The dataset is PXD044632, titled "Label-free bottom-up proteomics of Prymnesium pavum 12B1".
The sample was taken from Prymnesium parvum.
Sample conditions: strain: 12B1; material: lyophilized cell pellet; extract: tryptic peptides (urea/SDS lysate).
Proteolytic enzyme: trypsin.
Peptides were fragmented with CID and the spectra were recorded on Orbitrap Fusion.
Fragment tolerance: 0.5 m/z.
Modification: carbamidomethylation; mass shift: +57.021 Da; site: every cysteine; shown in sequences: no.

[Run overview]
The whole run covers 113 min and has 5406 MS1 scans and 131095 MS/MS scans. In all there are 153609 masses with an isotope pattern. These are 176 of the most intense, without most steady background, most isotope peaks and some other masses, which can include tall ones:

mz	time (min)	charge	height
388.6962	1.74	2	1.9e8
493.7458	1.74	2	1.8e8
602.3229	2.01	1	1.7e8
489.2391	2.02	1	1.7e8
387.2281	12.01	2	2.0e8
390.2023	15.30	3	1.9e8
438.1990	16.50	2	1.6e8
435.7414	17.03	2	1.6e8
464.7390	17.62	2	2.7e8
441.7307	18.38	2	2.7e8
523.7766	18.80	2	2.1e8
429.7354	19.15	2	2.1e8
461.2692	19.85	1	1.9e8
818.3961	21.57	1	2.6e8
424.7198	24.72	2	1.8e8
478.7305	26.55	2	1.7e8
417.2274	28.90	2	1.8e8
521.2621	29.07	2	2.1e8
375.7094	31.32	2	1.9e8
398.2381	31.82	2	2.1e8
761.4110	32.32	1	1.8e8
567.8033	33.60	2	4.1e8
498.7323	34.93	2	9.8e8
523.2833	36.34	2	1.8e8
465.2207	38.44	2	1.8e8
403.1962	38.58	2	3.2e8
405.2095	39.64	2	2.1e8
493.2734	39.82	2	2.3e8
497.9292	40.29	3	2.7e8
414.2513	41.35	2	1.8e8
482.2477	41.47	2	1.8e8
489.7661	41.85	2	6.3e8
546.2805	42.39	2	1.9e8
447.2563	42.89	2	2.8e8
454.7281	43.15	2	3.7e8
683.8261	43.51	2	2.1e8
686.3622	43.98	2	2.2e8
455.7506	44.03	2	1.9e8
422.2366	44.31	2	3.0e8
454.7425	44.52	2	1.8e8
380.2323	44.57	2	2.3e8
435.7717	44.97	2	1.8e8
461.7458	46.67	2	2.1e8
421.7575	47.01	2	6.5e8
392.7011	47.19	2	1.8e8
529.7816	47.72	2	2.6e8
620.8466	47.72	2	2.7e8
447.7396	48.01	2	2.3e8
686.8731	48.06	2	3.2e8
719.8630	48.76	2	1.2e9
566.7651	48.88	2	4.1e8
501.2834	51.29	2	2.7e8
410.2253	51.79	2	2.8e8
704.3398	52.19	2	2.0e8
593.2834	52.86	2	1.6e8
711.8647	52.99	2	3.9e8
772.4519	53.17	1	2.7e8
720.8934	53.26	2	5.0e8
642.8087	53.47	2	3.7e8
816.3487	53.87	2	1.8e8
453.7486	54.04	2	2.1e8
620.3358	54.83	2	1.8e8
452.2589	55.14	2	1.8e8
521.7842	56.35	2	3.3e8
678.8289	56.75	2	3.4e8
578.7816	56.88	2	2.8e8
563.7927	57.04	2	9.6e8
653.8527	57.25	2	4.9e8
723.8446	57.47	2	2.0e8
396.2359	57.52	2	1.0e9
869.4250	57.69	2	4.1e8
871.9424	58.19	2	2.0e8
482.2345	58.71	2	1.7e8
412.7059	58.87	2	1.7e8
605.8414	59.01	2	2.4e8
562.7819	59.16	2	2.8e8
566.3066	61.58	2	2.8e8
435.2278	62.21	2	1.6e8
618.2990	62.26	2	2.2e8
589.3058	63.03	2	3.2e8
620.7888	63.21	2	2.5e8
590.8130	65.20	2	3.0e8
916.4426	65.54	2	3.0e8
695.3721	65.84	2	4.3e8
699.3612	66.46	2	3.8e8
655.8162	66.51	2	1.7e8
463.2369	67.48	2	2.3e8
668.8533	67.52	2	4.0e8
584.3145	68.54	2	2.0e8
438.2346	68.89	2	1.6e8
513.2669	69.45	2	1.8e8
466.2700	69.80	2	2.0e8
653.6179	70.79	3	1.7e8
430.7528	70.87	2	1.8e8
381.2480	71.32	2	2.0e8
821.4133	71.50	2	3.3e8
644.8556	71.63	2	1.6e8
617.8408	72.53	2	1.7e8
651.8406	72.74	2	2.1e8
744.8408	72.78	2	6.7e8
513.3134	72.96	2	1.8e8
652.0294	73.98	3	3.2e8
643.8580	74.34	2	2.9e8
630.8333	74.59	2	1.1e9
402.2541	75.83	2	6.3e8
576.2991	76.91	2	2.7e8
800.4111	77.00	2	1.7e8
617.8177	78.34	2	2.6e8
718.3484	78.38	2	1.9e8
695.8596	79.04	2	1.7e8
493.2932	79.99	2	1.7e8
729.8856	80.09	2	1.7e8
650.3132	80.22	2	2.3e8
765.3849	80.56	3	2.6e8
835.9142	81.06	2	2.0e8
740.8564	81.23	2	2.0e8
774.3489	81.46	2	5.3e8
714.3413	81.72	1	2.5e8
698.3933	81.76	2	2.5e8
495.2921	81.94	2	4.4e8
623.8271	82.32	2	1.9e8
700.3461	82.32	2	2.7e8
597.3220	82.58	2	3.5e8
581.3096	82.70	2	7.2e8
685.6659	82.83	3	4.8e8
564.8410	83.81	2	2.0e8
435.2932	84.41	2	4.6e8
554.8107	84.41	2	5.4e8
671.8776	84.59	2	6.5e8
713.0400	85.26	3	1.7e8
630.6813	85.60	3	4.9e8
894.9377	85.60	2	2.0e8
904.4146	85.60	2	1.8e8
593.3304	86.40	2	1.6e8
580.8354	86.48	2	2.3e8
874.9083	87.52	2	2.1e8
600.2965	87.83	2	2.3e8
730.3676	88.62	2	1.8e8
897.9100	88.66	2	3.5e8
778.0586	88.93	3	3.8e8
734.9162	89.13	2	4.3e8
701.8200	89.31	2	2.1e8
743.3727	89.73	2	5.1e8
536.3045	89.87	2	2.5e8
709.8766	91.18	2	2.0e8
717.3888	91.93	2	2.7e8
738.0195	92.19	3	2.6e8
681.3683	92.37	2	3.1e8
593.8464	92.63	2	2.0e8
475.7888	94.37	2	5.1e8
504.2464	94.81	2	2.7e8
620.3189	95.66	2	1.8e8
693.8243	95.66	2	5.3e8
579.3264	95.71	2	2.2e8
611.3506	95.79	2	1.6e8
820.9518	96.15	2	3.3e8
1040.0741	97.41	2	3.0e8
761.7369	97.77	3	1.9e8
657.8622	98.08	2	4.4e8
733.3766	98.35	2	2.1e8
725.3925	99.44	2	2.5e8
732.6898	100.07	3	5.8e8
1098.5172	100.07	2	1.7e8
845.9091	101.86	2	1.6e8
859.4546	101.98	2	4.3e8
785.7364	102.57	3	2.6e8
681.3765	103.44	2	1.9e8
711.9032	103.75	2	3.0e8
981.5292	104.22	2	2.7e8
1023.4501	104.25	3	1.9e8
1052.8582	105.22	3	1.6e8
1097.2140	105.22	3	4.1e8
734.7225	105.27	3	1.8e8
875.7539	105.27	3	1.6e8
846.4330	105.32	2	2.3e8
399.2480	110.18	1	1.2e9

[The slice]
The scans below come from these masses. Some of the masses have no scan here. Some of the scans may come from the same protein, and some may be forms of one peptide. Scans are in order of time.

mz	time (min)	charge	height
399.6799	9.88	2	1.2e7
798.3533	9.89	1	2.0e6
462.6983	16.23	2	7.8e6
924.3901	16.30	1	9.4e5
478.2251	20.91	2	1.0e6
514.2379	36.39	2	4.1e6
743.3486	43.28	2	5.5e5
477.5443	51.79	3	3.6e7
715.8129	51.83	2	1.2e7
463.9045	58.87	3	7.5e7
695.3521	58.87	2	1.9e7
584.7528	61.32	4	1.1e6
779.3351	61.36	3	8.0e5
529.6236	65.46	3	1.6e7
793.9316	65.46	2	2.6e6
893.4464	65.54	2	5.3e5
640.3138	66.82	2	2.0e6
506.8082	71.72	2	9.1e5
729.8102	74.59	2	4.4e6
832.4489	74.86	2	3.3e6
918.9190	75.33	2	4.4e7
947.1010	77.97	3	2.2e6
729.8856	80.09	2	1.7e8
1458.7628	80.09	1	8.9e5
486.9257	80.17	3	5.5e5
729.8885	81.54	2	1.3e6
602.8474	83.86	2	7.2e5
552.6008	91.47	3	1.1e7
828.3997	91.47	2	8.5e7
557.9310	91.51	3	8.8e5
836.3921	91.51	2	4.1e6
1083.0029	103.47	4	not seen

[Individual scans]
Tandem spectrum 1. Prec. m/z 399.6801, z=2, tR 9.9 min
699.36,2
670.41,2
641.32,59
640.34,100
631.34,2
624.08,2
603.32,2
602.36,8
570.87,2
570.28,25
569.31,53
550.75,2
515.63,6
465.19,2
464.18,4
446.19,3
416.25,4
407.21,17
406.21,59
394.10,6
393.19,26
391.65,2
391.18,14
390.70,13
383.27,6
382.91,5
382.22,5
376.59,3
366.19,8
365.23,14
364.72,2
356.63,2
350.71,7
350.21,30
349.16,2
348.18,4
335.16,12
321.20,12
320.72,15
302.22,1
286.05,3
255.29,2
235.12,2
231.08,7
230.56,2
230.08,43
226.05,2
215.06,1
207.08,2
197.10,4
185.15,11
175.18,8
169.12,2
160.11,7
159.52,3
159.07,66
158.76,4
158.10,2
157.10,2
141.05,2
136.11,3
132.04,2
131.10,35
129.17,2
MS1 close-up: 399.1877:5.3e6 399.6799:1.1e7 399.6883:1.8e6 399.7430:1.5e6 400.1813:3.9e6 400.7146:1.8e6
Match: SAAYACR
ID confidence: secure
Marked peaks:
* 131.10 = a2
* 136.11 = Imm-Y
* 141.05 = b2-H2O
* 159.07 = b2
* 175.18 = y1
* 230.08 = b3
* 320.72 = y5^2
* 335.16 = y2
* 365.23 = a4
* 390.70 = precursor-H2O^2
* 393.19 = b4
* 394.10 = b4 M+1
* 406.21 = y3
* 407.21 = y3 M+1
* 446.19 = b5-H2O
* 464.18 = b5
* 465.19 = b5 M+1
* 569.31 = y4
* 570.28 = y4 M+1
* 640.34 = y5

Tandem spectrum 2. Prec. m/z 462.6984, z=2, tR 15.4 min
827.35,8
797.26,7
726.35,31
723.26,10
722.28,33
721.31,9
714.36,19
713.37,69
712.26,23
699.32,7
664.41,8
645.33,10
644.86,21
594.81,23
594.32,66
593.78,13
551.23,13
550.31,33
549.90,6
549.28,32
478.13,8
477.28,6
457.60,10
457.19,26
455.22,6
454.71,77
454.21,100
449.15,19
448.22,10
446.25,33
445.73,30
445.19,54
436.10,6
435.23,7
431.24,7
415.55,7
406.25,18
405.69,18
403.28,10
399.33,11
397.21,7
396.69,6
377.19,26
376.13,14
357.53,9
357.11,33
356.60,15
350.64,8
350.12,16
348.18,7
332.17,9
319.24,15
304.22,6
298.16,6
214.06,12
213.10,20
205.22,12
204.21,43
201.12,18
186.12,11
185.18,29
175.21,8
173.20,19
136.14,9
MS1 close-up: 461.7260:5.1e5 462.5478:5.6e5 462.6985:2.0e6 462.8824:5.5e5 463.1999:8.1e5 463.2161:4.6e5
Match: DPYTEDGK
ID confidence: secure
Marked peaks:
* 136.14 = Imm-Y
* 185.18 = a2
* 204.21 = y2
* 213.10 = b2
* 319.24 = y3
* 348.18 = a3
* 357.11 = y6^2
* 376.13 = b3
* 431.24 = y4-NH3
* 448.22 = y4
* 477.28 = b4
* 549.28 = y5
* 712.26 = y6
* 721.31 = b6

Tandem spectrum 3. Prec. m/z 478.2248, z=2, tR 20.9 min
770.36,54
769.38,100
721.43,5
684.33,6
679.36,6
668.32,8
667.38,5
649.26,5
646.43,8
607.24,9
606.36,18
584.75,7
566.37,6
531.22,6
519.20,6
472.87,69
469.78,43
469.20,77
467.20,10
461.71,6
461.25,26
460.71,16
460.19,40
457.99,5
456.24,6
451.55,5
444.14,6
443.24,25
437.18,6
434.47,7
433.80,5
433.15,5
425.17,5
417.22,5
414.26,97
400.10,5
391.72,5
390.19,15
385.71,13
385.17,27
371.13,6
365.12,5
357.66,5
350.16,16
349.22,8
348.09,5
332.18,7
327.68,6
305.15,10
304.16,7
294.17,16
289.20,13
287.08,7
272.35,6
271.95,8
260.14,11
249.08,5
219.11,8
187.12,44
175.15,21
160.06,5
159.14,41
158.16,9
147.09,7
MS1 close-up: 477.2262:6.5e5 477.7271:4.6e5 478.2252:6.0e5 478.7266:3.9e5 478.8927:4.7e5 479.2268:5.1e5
Match: SVYSETGGR
ID confidence: secure
Marked peaks:
* 158.16 = y1-NH3
* 159.14 = a2
* 175.15 = y1
* 187.12 = b2
* 260.14 = y5^2
* 289.20 = y3
* 332.18 = b3-H2O
* 350.16 = b3
* 385.17 = y7^2
* 390.19 = y4
* 437.18 = b4
* 469.20 = precursor-H2O^2
* 519.20 = y5
* 566.37 = b5
* 606.36 = y6
* 607.24 = y6 M+1
* 649.26 = b6-H2O
* 667.38 = b6
* 769.38 = y7
* 770.36 = y7 M+1

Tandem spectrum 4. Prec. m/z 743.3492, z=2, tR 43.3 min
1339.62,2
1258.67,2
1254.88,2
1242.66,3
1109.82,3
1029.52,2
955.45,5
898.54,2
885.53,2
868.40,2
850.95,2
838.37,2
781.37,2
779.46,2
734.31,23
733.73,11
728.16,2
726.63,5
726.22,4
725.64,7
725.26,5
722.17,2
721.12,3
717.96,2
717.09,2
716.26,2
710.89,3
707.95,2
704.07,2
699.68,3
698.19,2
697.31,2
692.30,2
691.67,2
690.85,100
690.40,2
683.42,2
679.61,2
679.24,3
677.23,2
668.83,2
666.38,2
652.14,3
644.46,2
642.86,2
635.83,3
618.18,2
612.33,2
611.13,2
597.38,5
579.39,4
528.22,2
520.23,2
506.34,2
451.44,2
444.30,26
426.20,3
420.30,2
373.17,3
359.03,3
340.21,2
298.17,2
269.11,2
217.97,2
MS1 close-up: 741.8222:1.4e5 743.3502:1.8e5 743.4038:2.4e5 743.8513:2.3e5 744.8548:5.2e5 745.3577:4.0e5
Match: none found

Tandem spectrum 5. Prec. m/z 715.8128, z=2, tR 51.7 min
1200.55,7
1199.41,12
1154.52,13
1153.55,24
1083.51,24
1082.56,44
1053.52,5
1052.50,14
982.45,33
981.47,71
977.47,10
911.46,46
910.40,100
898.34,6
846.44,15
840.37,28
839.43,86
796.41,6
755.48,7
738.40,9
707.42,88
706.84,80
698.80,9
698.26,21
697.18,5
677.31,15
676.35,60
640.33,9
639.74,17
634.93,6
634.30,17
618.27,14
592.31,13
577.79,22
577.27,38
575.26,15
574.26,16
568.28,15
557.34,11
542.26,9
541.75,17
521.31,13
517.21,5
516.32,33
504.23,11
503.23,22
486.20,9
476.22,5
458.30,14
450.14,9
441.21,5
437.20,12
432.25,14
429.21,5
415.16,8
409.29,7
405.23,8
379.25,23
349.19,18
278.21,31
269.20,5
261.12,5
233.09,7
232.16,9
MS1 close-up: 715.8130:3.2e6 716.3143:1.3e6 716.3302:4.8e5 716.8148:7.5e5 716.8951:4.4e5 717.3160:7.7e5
Match: YNATAAYCHFGR
ID confidence: secure
Marked peaks:
* 232.16 = y2
* 261.12 = b2-NH3
* 278.21 = b2
* 349.19 = b3
* 379.25 = y3
* 432.25 = b4-H2O
* 450.14 = b4
* 503.23 = b5-H2O
* 516.32 = y4
* 517.21 = y4 M+1
* 521.31 = b5
* 541.75 = y9^2
* 574.26 = b6-H2O
* 577.27 = y10^2
* 592.31 = b6
* 634.30 = y11^2
* 676.35 = y5
* 677.31 = y5 M+1
* 706.84 = precursor-H2O^2
* 738.40 = b7-NH3
* 755.48 = b7
* 839.43 = y6
* 840.37 = y6 M+1
* 898.34 = b8-NH3
* 910.40 = y7
* 911.46 = y7 M+1
* 981.47 = y8
* 982.45 = y8 M+1
* 1052.50 = b9
* 1053.52 = b9 M+1
* 1082.56 = y9
* 1083.51 = y9 M+1
* 1153.55 = y10
* 1154.52 = y10 M+1
* 1199.41 = b10
* 1200.55 = b10 M+1

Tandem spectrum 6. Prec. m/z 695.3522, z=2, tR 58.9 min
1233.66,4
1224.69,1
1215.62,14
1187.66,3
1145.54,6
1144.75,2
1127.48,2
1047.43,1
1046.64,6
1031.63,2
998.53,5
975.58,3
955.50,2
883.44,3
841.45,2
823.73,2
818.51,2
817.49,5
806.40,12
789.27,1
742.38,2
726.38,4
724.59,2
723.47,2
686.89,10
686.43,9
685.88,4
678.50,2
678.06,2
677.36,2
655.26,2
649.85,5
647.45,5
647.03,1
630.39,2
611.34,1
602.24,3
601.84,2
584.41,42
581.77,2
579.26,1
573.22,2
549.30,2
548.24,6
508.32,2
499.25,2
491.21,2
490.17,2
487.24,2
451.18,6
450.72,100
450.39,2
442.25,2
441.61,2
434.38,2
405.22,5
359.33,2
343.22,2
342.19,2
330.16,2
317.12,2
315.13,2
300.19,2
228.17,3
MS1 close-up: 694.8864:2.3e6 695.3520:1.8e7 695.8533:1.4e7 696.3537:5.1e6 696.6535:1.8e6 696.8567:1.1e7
Match: LNFDCRPGALAR
ID confidence: secure
Marked peaks:
* 450.72 = y8^2
* 508.32 = y9^2
* 581.77 = y10^2
* 584.41 = y6
* 686.43 = precursor-H2O^2
* 723.47 = y7-NH3
* 806.40 = b6
* 883.44 = y8-NH3
* 998.53 = y9-NH3
* 1145.54 = y10-NH3
* 1187.66 = a11
* 1215.62 = b11

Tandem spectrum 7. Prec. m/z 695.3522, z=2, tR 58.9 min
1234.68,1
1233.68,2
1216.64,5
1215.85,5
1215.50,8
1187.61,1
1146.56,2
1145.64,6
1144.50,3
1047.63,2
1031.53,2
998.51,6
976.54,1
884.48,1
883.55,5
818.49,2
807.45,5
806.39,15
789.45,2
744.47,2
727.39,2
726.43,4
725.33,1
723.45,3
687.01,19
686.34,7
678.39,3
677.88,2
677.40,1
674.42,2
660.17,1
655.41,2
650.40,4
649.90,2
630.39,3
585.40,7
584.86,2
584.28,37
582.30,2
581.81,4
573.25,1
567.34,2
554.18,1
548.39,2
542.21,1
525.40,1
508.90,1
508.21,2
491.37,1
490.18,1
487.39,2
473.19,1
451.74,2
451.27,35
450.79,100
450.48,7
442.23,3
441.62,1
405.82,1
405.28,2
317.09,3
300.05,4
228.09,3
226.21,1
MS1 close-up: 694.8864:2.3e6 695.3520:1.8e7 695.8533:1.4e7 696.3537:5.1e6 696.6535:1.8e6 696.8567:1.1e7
Same precursor as scan 6 and at about the same time. Shared peaks include scan 6's b6, b11, y6, y8^2 and y10^2.
Match: LNFDCRPGALAR
ID confidence: secure
Marked peaks:
* 450.79 = y8^2
* 581.81 = y10^2
* 584.28 = y6
* 650.40 = b5
* 686.34 = precursor-H2O^2
* 723.45 = y7-NH3
* 806.39 = b6
* 807.45 = b6 M+1
* 883.55 = y8-NH3
* 884.48 = y8-NH3 M+1
* 998.51 = y9-NH3
* 1031.53 = b9
* 1145.64 = y10-NH3
* 1146.56 = y10-NH3 M+1
* 1215.50 = b11

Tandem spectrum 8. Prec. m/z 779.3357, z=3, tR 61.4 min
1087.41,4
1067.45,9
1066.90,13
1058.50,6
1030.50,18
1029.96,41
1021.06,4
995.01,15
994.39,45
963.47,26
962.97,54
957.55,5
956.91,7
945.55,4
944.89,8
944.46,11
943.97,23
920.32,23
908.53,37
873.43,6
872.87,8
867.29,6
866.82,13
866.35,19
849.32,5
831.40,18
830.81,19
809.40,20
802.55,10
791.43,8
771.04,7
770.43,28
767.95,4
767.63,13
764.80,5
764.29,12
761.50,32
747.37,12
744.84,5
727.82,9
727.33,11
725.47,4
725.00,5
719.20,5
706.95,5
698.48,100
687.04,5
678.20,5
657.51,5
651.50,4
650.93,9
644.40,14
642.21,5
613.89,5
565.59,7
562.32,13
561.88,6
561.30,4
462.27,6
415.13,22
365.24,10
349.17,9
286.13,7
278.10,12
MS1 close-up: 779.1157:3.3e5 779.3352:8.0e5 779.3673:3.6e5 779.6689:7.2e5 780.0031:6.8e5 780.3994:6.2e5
Compared with scan 5, this peptide measures about 905.37 Da heavier. Recurring here: that scan's b2 and b3. Shifted by that mass, divided by the ion's charge: scan 5's y9^2 to 994.39 (y17^2 here), y10^2 to 1029.96 (y18^2 here).
Match: YNATAAYCHFGRDPYTEDGK
ID confidence: secure
Marked peaks:
* 278.10 = b2
* 349.17 = b3
* 706.95 = b12^2
* 727.33 = a7
* 764.29 = b13^2
* 791.43 = y13^2 or y7-H2O
* 809.40 = y7
* 872.87 = y14^2
* 908.53 = y15^2
* 943.97 = y16^2
* 994.39 = y17^2
* 1029.96 = y18^2
* 1066.90 = b18^2

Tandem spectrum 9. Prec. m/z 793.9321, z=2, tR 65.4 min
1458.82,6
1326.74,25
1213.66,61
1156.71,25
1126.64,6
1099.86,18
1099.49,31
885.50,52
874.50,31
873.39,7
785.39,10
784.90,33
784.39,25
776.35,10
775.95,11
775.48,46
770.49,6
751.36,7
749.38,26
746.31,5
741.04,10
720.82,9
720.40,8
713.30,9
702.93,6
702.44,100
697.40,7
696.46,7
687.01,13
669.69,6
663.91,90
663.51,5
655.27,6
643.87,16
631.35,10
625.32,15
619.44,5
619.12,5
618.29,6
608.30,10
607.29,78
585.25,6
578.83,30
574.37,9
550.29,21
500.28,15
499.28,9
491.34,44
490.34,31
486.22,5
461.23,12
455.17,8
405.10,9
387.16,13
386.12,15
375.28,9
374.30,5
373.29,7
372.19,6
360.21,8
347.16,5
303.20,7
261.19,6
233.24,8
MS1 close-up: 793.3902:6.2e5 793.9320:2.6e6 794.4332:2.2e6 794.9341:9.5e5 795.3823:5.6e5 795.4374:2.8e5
Match: FIIGGPQGDAGLTGRK
ID confidence: secure
Marked peaks:
* 233.24 = a2
* 261.19 = b2
* 303.20 = y2
* 360.21 = y3
* 374.30 = b3
* 461.23 = y4
* 550.29 = y11^2
* 574.37 = y5
* 578.83 = y12^2
* 585.25 = b6
* 607.29 = y13^2
* 631.35 = y6
* 663.91 = y14^2
* 696.46 = b7-NH3
* 702.44 = y7
* 713.30 = b7
* 720.40 = y15^2
* 770.49 = b8
* 784.90 = precursor-H2O^2
* 874.50 = y9
* 885.50 = b9
* 1099.49 = y11
* 1126.64 = b12
* 1156.71 = y12
* 1213.66 = y13
* 1326.74 = y14

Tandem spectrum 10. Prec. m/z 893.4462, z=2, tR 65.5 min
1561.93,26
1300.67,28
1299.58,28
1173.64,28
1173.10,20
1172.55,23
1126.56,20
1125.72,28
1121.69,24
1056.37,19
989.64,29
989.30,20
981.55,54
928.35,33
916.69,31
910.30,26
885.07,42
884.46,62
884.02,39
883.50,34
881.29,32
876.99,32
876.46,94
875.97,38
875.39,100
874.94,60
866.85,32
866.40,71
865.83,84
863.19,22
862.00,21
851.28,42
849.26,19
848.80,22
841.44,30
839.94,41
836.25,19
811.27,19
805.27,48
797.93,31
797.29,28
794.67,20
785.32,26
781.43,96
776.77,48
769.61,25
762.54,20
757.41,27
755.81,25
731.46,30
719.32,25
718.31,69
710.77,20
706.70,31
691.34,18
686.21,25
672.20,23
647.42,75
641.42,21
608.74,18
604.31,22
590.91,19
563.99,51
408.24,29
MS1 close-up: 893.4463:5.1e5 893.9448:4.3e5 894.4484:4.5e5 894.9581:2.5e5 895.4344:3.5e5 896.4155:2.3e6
Match: SHPGAYALLASAPAACTK
ID confidence: secure
Marked peaks:
* 408.24 = y3
* 647.42 = y6
* 718.31 = y7
* 719.32 = y7 M+1
* 781.43 = y16^2
* 797.29 = b8
* 805.27 = y8
* 876.46 = y9
* 884.46 = precursor-H2O^2
* 910.30 = b9
* 981.55 = b10
* 989.64 = y10
* 1121.69 = b12-H2O
* 1173.64 = y12
* 1561.93 = y16

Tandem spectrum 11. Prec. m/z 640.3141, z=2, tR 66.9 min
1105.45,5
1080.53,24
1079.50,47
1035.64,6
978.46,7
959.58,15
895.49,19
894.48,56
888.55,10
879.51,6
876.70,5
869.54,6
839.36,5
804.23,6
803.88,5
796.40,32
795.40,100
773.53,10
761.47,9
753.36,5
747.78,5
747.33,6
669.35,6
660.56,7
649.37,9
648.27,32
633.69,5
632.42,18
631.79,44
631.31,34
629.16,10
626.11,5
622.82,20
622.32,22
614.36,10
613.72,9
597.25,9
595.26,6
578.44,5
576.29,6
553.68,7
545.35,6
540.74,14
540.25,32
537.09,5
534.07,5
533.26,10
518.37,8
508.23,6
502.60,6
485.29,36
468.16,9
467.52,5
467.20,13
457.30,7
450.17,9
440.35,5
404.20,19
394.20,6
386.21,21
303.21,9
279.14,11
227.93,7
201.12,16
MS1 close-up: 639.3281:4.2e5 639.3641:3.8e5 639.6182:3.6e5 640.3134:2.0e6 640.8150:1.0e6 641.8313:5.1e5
Match: SIGQVFDETGAR
ID confidence: secure
Marked peaks:
* 201.12 = b2
* 303.21 = y3
* 386.21 = b4
* 404.20 = y4
* 457.30 = a5
* 467.20 = b5-H2O
* 485.29 = b5
* 533.26 = y5
* 540.25 = y10^2
* 614.36 = b6-H2O
* 631.79 = precursor-H2O^2
* 648.27 = y6
* 649.37 = y6 M+1
* 747.33 = b7
* 795.40 = y7
* 796.40 = y7 M+1
* 894.48 = y8
* 895.49 = y8 M+1
* 1079.50 = y10
* 1080.53 = y10 M+1
* 1105.45 = b11

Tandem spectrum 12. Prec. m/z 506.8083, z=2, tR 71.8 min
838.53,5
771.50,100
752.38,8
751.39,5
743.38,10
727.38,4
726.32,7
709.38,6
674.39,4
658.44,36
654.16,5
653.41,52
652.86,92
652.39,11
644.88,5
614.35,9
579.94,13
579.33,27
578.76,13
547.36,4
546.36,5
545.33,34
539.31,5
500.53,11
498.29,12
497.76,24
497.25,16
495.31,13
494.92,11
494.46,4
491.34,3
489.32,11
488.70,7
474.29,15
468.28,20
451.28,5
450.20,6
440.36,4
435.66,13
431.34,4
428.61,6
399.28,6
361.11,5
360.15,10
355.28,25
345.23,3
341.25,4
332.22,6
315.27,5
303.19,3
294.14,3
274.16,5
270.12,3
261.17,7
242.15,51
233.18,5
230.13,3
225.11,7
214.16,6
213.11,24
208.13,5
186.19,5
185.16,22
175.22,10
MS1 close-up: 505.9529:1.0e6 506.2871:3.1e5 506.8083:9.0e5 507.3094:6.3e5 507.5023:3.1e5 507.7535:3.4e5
Match: LQLIAEAVR
ID confidence: probable
Marked peaks:
* 175.22 = y1
* 225.11 = b2-NH3
* 242.15 = b2
* 274.16 = y2
* 345.23 = y3
* 355.28 = b3
* 440.36 = a4
* 468.28 = b4
* 474.29 = y4
* 497.76 = precursor-H2O^2
* 539.31 = b5
* 545.33 = y5
* 546.36 = y5 M+1
* 658.44 = y6
* 771.50 = y7
* 838.53 = b8

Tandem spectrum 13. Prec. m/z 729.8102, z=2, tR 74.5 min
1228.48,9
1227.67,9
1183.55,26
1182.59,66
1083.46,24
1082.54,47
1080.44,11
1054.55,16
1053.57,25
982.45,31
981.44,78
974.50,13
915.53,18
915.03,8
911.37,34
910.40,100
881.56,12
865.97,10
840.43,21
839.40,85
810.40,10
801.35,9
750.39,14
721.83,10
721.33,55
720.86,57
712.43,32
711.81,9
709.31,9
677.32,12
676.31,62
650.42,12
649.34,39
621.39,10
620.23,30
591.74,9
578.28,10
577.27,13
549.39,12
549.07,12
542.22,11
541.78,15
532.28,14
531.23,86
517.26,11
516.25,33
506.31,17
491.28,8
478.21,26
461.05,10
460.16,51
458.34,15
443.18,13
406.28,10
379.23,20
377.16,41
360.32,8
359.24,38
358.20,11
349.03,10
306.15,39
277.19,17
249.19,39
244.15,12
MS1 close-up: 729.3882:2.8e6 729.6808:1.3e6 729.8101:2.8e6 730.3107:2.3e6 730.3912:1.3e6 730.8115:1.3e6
Compared with scan 5, this peptide measures about 27.99 Da heavier. The peaks in common include scan 5's y4, y5, y6, y7, y8, y9, y9^2 and y10^2. Moved by the same mass: that scan's b2 to 306.15, b3 to 377.16, b4 to 478.21, b5 to 549.39, b6 to 620.23.
Match: [+27.9949]-YNATAAYCHFGR
ID confidence: probable
Marked peaks:
* 306.15 = b2
* 359.24 = b3-H2O
* 360.32 = b3-H2O M+1
* 377.16 = b3
* 379.23 = y3
* 460.16 = b4-H2O
* 461.05 = b4-H2O M+1
* 478.21 = b4
* 491.28 = y8^2
* 516.25 = y4
* 517.26 = y4 M+1
* 531.23 = b5-H2O
* 541.78 = y9^2
* 549.39 = b5
* 577.27 = y10^2
* 620.23 = b6
* 621.39 = b6 M+1
* 676.31 = y5
* 677.32 = y5 M+1
* 720.86 = precursor-H2O^2
* 839.40 = y6
* 840.43 = y6 M+1
* 910.40 = y7
* 911.37 = y7 M+1
* 981.44 = y8
* 982.45 = y8 M+1
* 1080.44 = b9
* 1082.54 = y9
* 1083.46 = y9 M+1

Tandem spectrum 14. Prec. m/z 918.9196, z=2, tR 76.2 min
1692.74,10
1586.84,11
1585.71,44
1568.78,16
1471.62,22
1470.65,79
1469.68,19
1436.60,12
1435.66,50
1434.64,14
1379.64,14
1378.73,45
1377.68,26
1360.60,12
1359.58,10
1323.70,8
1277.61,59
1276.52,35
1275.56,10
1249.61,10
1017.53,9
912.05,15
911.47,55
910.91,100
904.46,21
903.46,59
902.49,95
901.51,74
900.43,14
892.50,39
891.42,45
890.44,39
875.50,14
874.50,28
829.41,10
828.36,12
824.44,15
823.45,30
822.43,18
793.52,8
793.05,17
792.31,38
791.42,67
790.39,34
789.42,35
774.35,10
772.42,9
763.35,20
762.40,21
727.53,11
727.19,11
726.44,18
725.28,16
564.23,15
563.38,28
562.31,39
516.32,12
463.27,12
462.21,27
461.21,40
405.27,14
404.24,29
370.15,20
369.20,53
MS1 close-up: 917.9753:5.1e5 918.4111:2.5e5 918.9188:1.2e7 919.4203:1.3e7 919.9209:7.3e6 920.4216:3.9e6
Match: unassigned

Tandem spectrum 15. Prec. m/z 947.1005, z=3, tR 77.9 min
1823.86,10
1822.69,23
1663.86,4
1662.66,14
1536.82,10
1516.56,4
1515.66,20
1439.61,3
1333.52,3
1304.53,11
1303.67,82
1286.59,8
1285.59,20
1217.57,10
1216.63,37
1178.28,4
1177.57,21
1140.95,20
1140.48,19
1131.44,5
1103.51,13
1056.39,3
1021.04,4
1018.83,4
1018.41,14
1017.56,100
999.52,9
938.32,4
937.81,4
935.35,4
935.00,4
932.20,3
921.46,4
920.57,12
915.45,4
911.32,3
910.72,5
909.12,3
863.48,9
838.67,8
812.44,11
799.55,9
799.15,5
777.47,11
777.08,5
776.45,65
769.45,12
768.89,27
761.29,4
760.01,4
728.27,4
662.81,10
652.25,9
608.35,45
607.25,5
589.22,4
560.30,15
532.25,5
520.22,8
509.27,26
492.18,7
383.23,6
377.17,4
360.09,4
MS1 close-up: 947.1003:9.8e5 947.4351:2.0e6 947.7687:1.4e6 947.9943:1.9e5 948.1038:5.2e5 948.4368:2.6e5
Match: [-17.0265]-QLTPHPAASCGLSPDFCPGSPAPQHAR
ID confidence: secure
Marked peaks:
* 383.23 = y3
* 509.27 = y10^2
* 560.30 = b5
* 589.22 = y11^2
* 608.35 = y5
* 652.25 = b13^2 or y18^3
* 662.81 = y12^2
* 768.89 = y14^2
* 776.45 = y7
* 799.55 = b8
* 812.44 = y15^2
* 863.48 = y8
* 920.57 = y9
* 921.46 = y9 M+1
* 999.52 = y10-H2O
* 1017.56 = y10
* 1018.41 = y10 M+1
* 1021.04 = y19^2
* 1056.39 = y20^2
* 1103.51 = b11
* 1140.95 = y22^2
* 1177.57 = y11
* 1216.63 = b12
* 1217.57 = b12 M+1
* 1285.59 = b13-H2O
* 1303.67 = b13
* 1304.53 = b13 M+1
* 1439.61 = y13
* 1515.66 = b15
* 1516.56 = b15 M+1
* 1536.82 = y14
* 1662.66 = b16
* 1822.69 = b17
* 1823.86 = b17 M+1

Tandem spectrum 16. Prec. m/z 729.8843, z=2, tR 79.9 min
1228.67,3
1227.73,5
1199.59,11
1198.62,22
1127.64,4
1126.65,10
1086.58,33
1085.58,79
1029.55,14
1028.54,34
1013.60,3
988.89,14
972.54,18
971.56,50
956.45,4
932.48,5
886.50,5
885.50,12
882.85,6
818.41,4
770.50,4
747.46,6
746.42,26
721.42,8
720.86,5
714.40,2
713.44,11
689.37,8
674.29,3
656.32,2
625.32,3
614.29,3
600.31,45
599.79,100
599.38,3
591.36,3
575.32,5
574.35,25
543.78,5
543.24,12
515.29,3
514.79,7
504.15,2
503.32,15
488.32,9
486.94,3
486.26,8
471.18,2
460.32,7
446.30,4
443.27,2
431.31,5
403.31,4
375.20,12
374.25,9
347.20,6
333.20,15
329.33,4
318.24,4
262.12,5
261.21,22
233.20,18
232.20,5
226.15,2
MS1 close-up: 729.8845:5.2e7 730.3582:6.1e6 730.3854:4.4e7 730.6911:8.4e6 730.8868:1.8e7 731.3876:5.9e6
Relative to scan 9, the neutral mass is about 128.10 Da lighter. The peaks in common include that scan's b2, b3, b7, b8, b9 and b12. Moved by the same mass: scan 9's y3 to 232.20 (y2 here), y4 to 333.20 (y3 here), y5 to 446.30 (y4 here), y6 to 503.32 (y5 here), y7 to 574.35 (y6 here).
Match: FIIGGPQGDAGLTGR
ID confidence: secure
Marked peaks:
* 232.20 = y2
* 233.20 = a2
* 261.21 = b2
* 333.20 = y3
* 374.25 = b3
* 403.31 = a4
* 431.31 = b4
* 446.30 = y4
* 460.32 = a5
* 486.26 = y5-NH3 or y10^2
* 488.32 = b5
* 503.32 = y5
* 504.15 = y5 M+1
* 514.79 = y11^2
* 543.24 = y12^2
* 574.35 = y6
* 575.32 = y6 M+1
* 599.79 = y13^2
* 689.37 = y7
* 713.44 = b7
* 714.40 = b7 M+1
* 746.42 = y8
* 747.46 = y8 M+1
* 770.50 = b8
* 885.50 = b9
* 886.50 = b9 M+1
* 956.45 = b10
* 971.56 = y10
* 972.54 = y10 M+1
* 1013.60 = b11
* 1028.54 = y11
* 1029.55 = y11 M+1
* 1085.58 = y12
* 1086.58 = y12 M+1
* 1126.65 = b12
* 1127.64 = b12 M+1
* 1198.62 = y13
* 1199.59 = y13 M+1
* 1227.73 = b13
* 1228.67 = b13 M+1

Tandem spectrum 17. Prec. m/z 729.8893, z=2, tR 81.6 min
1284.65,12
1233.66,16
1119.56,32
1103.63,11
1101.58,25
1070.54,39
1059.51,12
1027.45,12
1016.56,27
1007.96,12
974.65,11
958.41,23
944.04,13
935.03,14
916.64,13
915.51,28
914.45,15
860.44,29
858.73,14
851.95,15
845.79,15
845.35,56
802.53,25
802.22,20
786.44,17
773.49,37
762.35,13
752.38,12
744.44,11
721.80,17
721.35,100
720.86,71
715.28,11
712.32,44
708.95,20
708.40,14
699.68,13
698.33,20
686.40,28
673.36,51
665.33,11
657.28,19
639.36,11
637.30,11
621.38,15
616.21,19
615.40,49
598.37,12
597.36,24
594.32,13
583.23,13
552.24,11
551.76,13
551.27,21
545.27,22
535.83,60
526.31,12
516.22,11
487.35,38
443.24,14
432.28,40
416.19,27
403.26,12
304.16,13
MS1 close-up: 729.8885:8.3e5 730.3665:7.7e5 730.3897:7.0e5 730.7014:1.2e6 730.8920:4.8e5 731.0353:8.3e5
Match: ISELTLEQLQER
ID confidence: secure
Marked peaks:
* 304.16 = y2
* 432.28 = y3
* 443.24 = b4
* 526.31 = b5-H2O
* 545.27 = y4
* 639.36 = b6-H2O
* 657.28 = b6
* 673.36 = y5
* 721.35 = precursor-H2O^2
* 786.44 = b7
* 802.53 = y6
* 914.45 = b8
* 915.51 = y7
* 916.64 = y7 M+1
* 1016.56 = y8
* 1027.45 = b9
* 1284.65 = b11

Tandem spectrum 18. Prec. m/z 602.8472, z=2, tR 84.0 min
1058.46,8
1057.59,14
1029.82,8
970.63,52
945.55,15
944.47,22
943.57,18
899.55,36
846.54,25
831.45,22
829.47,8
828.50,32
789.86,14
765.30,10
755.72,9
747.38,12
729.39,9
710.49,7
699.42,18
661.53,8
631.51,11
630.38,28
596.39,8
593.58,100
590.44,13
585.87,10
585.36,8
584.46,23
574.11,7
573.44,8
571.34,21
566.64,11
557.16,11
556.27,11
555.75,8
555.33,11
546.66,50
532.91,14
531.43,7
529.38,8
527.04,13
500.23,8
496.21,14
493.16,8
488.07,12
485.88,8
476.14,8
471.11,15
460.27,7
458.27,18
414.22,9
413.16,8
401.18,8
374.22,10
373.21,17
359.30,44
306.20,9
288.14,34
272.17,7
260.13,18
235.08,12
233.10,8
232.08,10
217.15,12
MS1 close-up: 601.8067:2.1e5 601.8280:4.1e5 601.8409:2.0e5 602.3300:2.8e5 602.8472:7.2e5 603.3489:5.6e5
Match: FSAAEQLVVLK
ID confidence: secure
Marked peaks:
* 217.15 = b2-H2O
* 235.08 = b2
* 260.13 = y2
* 288.14 = b3-H2O
* 306.20 = b3
* 359.30 = y3
* 458.27 = y4
* 485.88 = y9^2
* 529.38 = y10^2
* 571.34 = y5
* 593.58 = precursor-H2O^2
* 699.42 = y6
* 729.39 = b7-H2O
* 747.38 = b7
* 828.50 = y7
* 829.47 = y7 M+1
* 846.54 = b8
* 899.55 = y8
* 970.63 = y9
* 1057.59 = y10

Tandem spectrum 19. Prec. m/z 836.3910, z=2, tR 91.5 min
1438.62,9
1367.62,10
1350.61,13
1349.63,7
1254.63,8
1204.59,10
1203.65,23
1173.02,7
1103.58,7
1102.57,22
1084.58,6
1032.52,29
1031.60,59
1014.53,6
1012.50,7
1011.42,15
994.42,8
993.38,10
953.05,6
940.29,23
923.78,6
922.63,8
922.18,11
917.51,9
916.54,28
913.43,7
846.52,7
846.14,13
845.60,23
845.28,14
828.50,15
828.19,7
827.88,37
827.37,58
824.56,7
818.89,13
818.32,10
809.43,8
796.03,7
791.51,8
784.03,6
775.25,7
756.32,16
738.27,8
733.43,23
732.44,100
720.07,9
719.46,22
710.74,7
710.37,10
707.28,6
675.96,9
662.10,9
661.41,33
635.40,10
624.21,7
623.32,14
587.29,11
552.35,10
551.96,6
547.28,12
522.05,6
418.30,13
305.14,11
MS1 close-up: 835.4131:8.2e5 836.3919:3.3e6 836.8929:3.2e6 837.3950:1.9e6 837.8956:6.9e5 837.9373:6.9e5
Match: YASM[+15.9949]TADAIANELASK
ID confidence: secure
Marked peaks:
* 305.14 = y3
* 418.30 = y4
* 547.28 = y5
* 551.96 = y11^2
* 623.32 = b6-H2O
* 661.41 = y6
* 675.96 = y13^2
* 710.37 = y14-H2O^2
* 719.46 = y14^2
* 732.44 = y7
* 733.43 = y7 M+1
* 738.27 = b7-H2O
* 756.32 = b7
* 809.43 = b8-H2O
* 827.88 = precursor-H2O^2
* 845.60 = y8
* 916.54 = y9
* 917.51 = y9 M+1
* 940.29 = b9
* 993.38 = b10-H2O
* 994.42 = b10-H2O M+1
* 1011.42 = b10
* 1012.50 = b10 M+1
* 1014.53 = y10-NH3
* 1031.60 = y10
* 1032.52 = y10 M+1
* 1084.58 = y11-H2O
* 1102.57 = y11
* 1103.58 = y11 M+1
* 1203.65 = y12
* 1204.59 = y12 M+1
* 1254.63 = b12
* 1349.63 = b13-H2O
* 1350.61 = y13 or b13-NH3
* 1367.62 = b13
* 1438.62 = b14

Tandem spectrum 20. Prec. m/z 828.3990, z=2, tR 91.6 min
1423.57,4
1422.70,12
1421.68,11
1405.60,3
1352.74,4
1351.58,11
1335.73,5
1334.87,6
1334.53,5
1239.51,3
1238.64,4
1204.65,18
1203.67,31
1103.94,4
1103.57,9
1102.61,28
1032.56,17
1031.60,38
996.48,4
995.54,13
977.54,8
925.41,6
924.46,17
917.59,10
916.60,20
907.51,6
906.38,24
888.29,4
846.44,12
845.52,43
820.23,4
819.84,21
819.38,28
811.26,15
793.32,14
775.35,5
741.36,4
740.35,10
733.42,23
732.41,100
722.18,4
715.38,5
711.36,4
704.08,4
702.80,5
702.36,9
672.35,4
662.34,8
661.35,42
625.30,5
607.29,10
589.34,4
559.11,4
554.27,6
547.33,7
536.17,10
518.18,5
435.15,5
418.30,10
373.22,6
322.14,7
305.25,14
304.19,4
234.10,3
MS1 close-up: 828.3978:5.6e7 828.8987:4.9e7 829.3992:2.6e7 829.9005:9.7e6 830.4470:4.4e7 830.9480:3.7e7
Compared with scan 19, the neutral mass is about 15.98 Da lighter. Recurring here: that scan's y5, y6, y7, y8, y9, y10, y11 and y12. Moved by the same mass: scan 19's b7 to 740.35, b9 to 924.46, b10 to 995.54, b12 to 1238.64, b13 to 1351.58.
Match: YASMTADAIANELASK
ID confidence: secure
Marked peaks:
* 234.10 = y2
* 304.19 = b3-H2O
* 305.25 = y3
* 322.14 = b3
* 418.30 = y4
* 435.15 = b4-H2O
* 536.17 = b5-H2O
* 547.33 = y5
* 554.27 = b5
* 607.29 = b6-H2O
* 625.30 = b6
* 661.35 = y6
* 662.34 = y6 M+1
* 702.36 = y14-H2O^2
* 711.36 = y14^2
* 715.38 = y7-NH3
* 722.18 = b7-H2O
* 732.41 = y7
* 733.42 = y7 M+1
* 740.35 = b7
* 741.36 = b7 M+1
* 793.32 = b8-H2O
* 811.26 = b8
* 819.38 = precursor-H2O^2
* 845.52 = y8
* 846.44 = y8 M+1
* 906.38 = b9-H2O
* 907.51 = b9-H2O M+1
* 916.60 = y9
* 917.59 = y9 M+1
* 924.46 = b9
* 925.41 = b9 M+1
* 977.54 = b10-H2O
* 995.54 = b10
* 996.48 = b10 M+1
* 1031.60 = y10
* 1032.56 = y10 M+1
* 1102.61 = y11
* 1103.57 = y11 M+1
* 1203.67 = y12
* 1204.65 = y12 M+1
* 1238.64 = b12
* 1239.51 = b12 M+1
* 1351.58 = b13
* 1352.74 = b13 M+1
* 1405.60 = b14-NH3
* 1421.68 = y14
* 1422.70 = b14
* 1423.57 = b14 M+1

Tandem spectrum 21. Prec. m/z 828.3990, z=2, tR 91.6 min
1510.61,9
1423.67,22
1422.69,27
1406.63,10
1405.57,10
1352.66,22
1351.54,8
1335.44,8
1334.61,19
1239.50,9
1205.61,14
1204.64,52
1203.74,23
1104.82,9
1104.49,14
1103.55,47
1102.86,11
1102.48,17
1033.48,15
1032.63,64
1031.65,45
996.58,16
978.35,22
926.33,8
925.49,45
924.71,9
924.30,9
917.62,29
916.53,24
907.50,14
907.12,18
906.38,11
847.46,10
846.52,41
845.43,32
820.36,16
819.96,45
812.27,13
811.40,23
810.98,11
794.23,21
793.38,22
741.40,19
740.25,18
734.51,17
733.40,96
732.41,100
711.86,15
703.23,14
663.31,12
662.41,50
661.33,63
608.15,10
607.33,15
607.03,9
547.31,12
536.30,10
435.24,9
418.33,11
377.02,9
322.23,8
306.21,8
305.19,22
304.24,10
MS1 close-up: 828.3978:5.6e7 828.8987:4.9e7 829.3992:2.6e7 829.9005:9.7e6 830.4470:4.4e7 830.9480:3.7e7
Same precursor as scan 20 and at about the same time. The peaks in common include scan 20's y5, y6, y7, y8, y9, y10, y11 and y12.
Match: YASMTADAIANELASK
ID confidence: secure
Marked peaks:
* 304.24 = b3-H2O
* 305.19 = y3
* 322.23 = b3
* 418.33 = y4
* 435.24 = b4-H2O
* 536.30 = b5-H2O
* 547.31 = y5
* 607.33 = b6-H2O
* 661.33 = y6
* 732.41 = y7
* 740.25 = b7
* 793.38 = b8-H2O
* 811.40 = b8
* 812.27 = b8 M+1
* 845.43 = y8
* 906.38 = b9-H2O
* 916.53 = y9
* 924.30 = b9
* 1031.65 = y10
* 1102.48 = y11
* 1203.74 = y12
* 1334.61 = y13 or b13-NH3
* 1351.54 = b13
* 1405.57 = b14-NH3
* 1406.63 = b14-NH3 M+1
* 1422.69 = b14
* 1423.67 = b14 M+1

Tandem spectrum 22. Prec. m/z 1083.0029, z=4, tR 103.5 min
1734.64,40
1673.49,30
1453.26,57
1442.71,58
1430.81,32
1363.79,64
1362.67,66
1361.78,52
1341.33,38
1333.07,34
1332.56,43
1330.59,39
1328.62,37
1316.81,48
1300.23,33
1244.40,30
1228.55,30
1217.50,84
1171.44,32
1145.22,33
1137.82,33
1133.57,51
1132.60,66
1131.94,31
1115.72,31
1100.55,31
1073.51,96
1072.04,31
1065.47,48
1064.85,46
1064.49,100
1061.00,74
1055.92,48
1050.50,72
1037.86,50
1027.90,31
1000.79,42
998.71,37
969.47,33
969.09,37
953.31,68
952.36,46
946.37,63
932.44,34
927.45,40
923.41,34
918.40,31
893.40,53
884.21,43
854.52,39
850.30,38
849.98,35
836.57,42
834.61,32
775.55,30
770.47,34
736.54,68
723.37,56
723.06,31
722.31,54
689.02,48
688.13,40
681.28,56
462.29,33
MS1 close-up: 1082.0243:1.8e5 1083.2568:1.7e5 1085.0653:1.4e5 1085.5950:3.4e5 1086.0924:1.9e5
Match: TKEPMTSALSDMMVPFHEHLMELIDVHTANEPHEEGPK isolated at M+1
ID confidence: favoured
Marked peaks:
* 884.21 = b16^2
* 969.47 = y25^3
* 1328.62 = b23^2
* 1442.71 = b25^2
* 1453.26 = y25^2

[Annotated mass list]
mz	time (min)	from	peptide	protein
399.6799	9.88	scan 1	SAAYACR	methionine adenosyltransferase (A0AB34J5M7)
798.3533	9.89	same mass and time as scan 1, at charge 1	SAAYACR	methionine adenosyltransferase (A0AB34J5M7)
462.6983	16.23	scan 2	DPYTEDGK	methionine adenosyltransferase (A0AB34J5M7)
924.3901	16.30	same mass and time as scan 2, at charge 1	DPYTEDGK	methionine adenosyltransferase (A0AB34J5M7)
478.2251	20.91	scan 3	SVYSETGGR	Polycystin domain-containing protein (A0AB34IKE0)
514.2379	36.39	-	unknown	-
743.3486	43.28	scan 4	unknown	-
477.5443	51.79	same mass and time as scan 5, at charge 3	YNATAAYCHFGR	methionine adenosyltransferase (A0AB34J5M7)
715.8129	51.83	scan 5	YNATAAYCHFGR	methionine adenosyltransferase (A0AB34J5M7)
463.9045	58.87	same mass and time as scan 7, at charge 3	LNFDCRPGALAR	methionine adenosyltransferase (A0AB34J5M7)
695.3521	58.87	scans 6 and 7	LNFDCRPGALAR	methionine adenosyltransferase (A0AB34J5M7)
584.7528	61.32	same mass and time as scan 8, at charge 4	YNATAAYCHFGRDPYTEDGK	methionine adenosyltransferase (A0AB34J5M7)
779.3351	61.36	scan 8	YNATAAYCHFGRDPYTEDGK	methionine adenosyltransferase (A0AB34J5M7)
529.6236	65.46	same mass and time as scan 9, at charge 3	FIIGGPQGDAGLTGRK	methionine adenosyltransferase (A0AB34J5M7)
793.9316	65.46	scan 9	FIIGGPQGDAGLTGRK	methionine adenosyltransferase (A0AB34J5M7)
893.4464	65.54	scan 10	SHPGAYALLASAPAACTK	Uncharacterized protein (A0AB34JPN7)
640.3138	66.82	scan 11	SIGQVFDETGAR	Polycystin domain-containing protein (A0AB34IKE0)
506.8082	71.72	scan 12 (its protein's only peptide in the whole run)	LQLIAEAVR	Uncharacterized protein (A0AB34J8Q6) (rests on one peptide)
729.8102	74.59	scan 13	[+27.9949]-YNATAAYCHFGR	methionine adenosyltransferase (A0AB34J5M7)
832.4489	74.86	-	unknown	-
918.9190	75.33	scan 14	unknown	-
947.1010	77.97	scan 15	[-17.0265]-QLTPHPAASCGLSPDFCPGSPAPQHAR	Uncharacterized protein (A0AB34JPN7)
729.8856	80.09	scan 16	FIIGGPQGDAGLTGR	methionine adenosyltransferase (A0AB34J5M7)
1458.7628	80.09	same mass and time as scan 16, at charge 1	FIIGGPQGDAGLTGR	methionine adenosyltransferase (A0AB34J5M7)
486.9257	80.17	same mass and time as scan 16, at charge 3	FIIGGPQGDAGLTGR	methionine adenosyltransferase (A0AB34J5M7)
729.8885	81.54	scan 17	ISELTLEQLQER	Polycystin domain-containing protein (A0AB34IKE0)
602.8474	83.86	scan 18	FSAAEQLVVLK	Polycystin domain-containing protein (A0AB34IKE0)
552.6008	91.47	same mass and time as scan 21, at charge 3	YASMTADAIANELASK	methionine adenosyltransferase (A0AB34J5M7)
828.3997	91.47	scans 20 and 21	YASMTADAIANELASK	methionine adenosyltransferase (A0AB34J5M7)
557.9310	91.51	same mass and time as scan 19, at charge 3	YASM[+15.9949]TADAIANELASK	methionine adenosyltransferase (A0AB34J5M7)
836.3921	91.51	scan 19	YASM[+15.9949]TADAIANELASK	methionine adenosyltransferase (A0AB34J5M7)
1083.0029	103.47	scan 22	TKEPMTSALSDMMVPFHEHLMELIDVHTANEPHEEGPK isolated at M+1 (uncertain)	Polycystin domain-containing protein (A0AB34IKE0), if the peptide is right

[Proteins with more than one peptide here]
- Scans 1, 2, 5, 6, 7, 8, 9, 13, 16, 19, 20 and 21: 8 peptides of methionine adenosyltransferase (AB1Y20_005107, A0AB34J5M7). These scans cover residues 292-307, 335-341, 395-406, 415-434 and 448-463 of its 473 residues.
- Scans 3, 11, 17 and 18: 4 peptides of Polycystin domain-containing protein (AB1Y20_013341, A0AB34IKE0). These scans cover residues 501-512, 644-655, 854-862 and 1312-1322 of its 1542 residues. Scan 22 may belong here too.
- Scans 10 and 15: 2 peptides of Uncharacterized protein (AB1Y20_018772, A0AB34JPN7). These scans cover residues 33-59 and 89-106 of its 221 residues.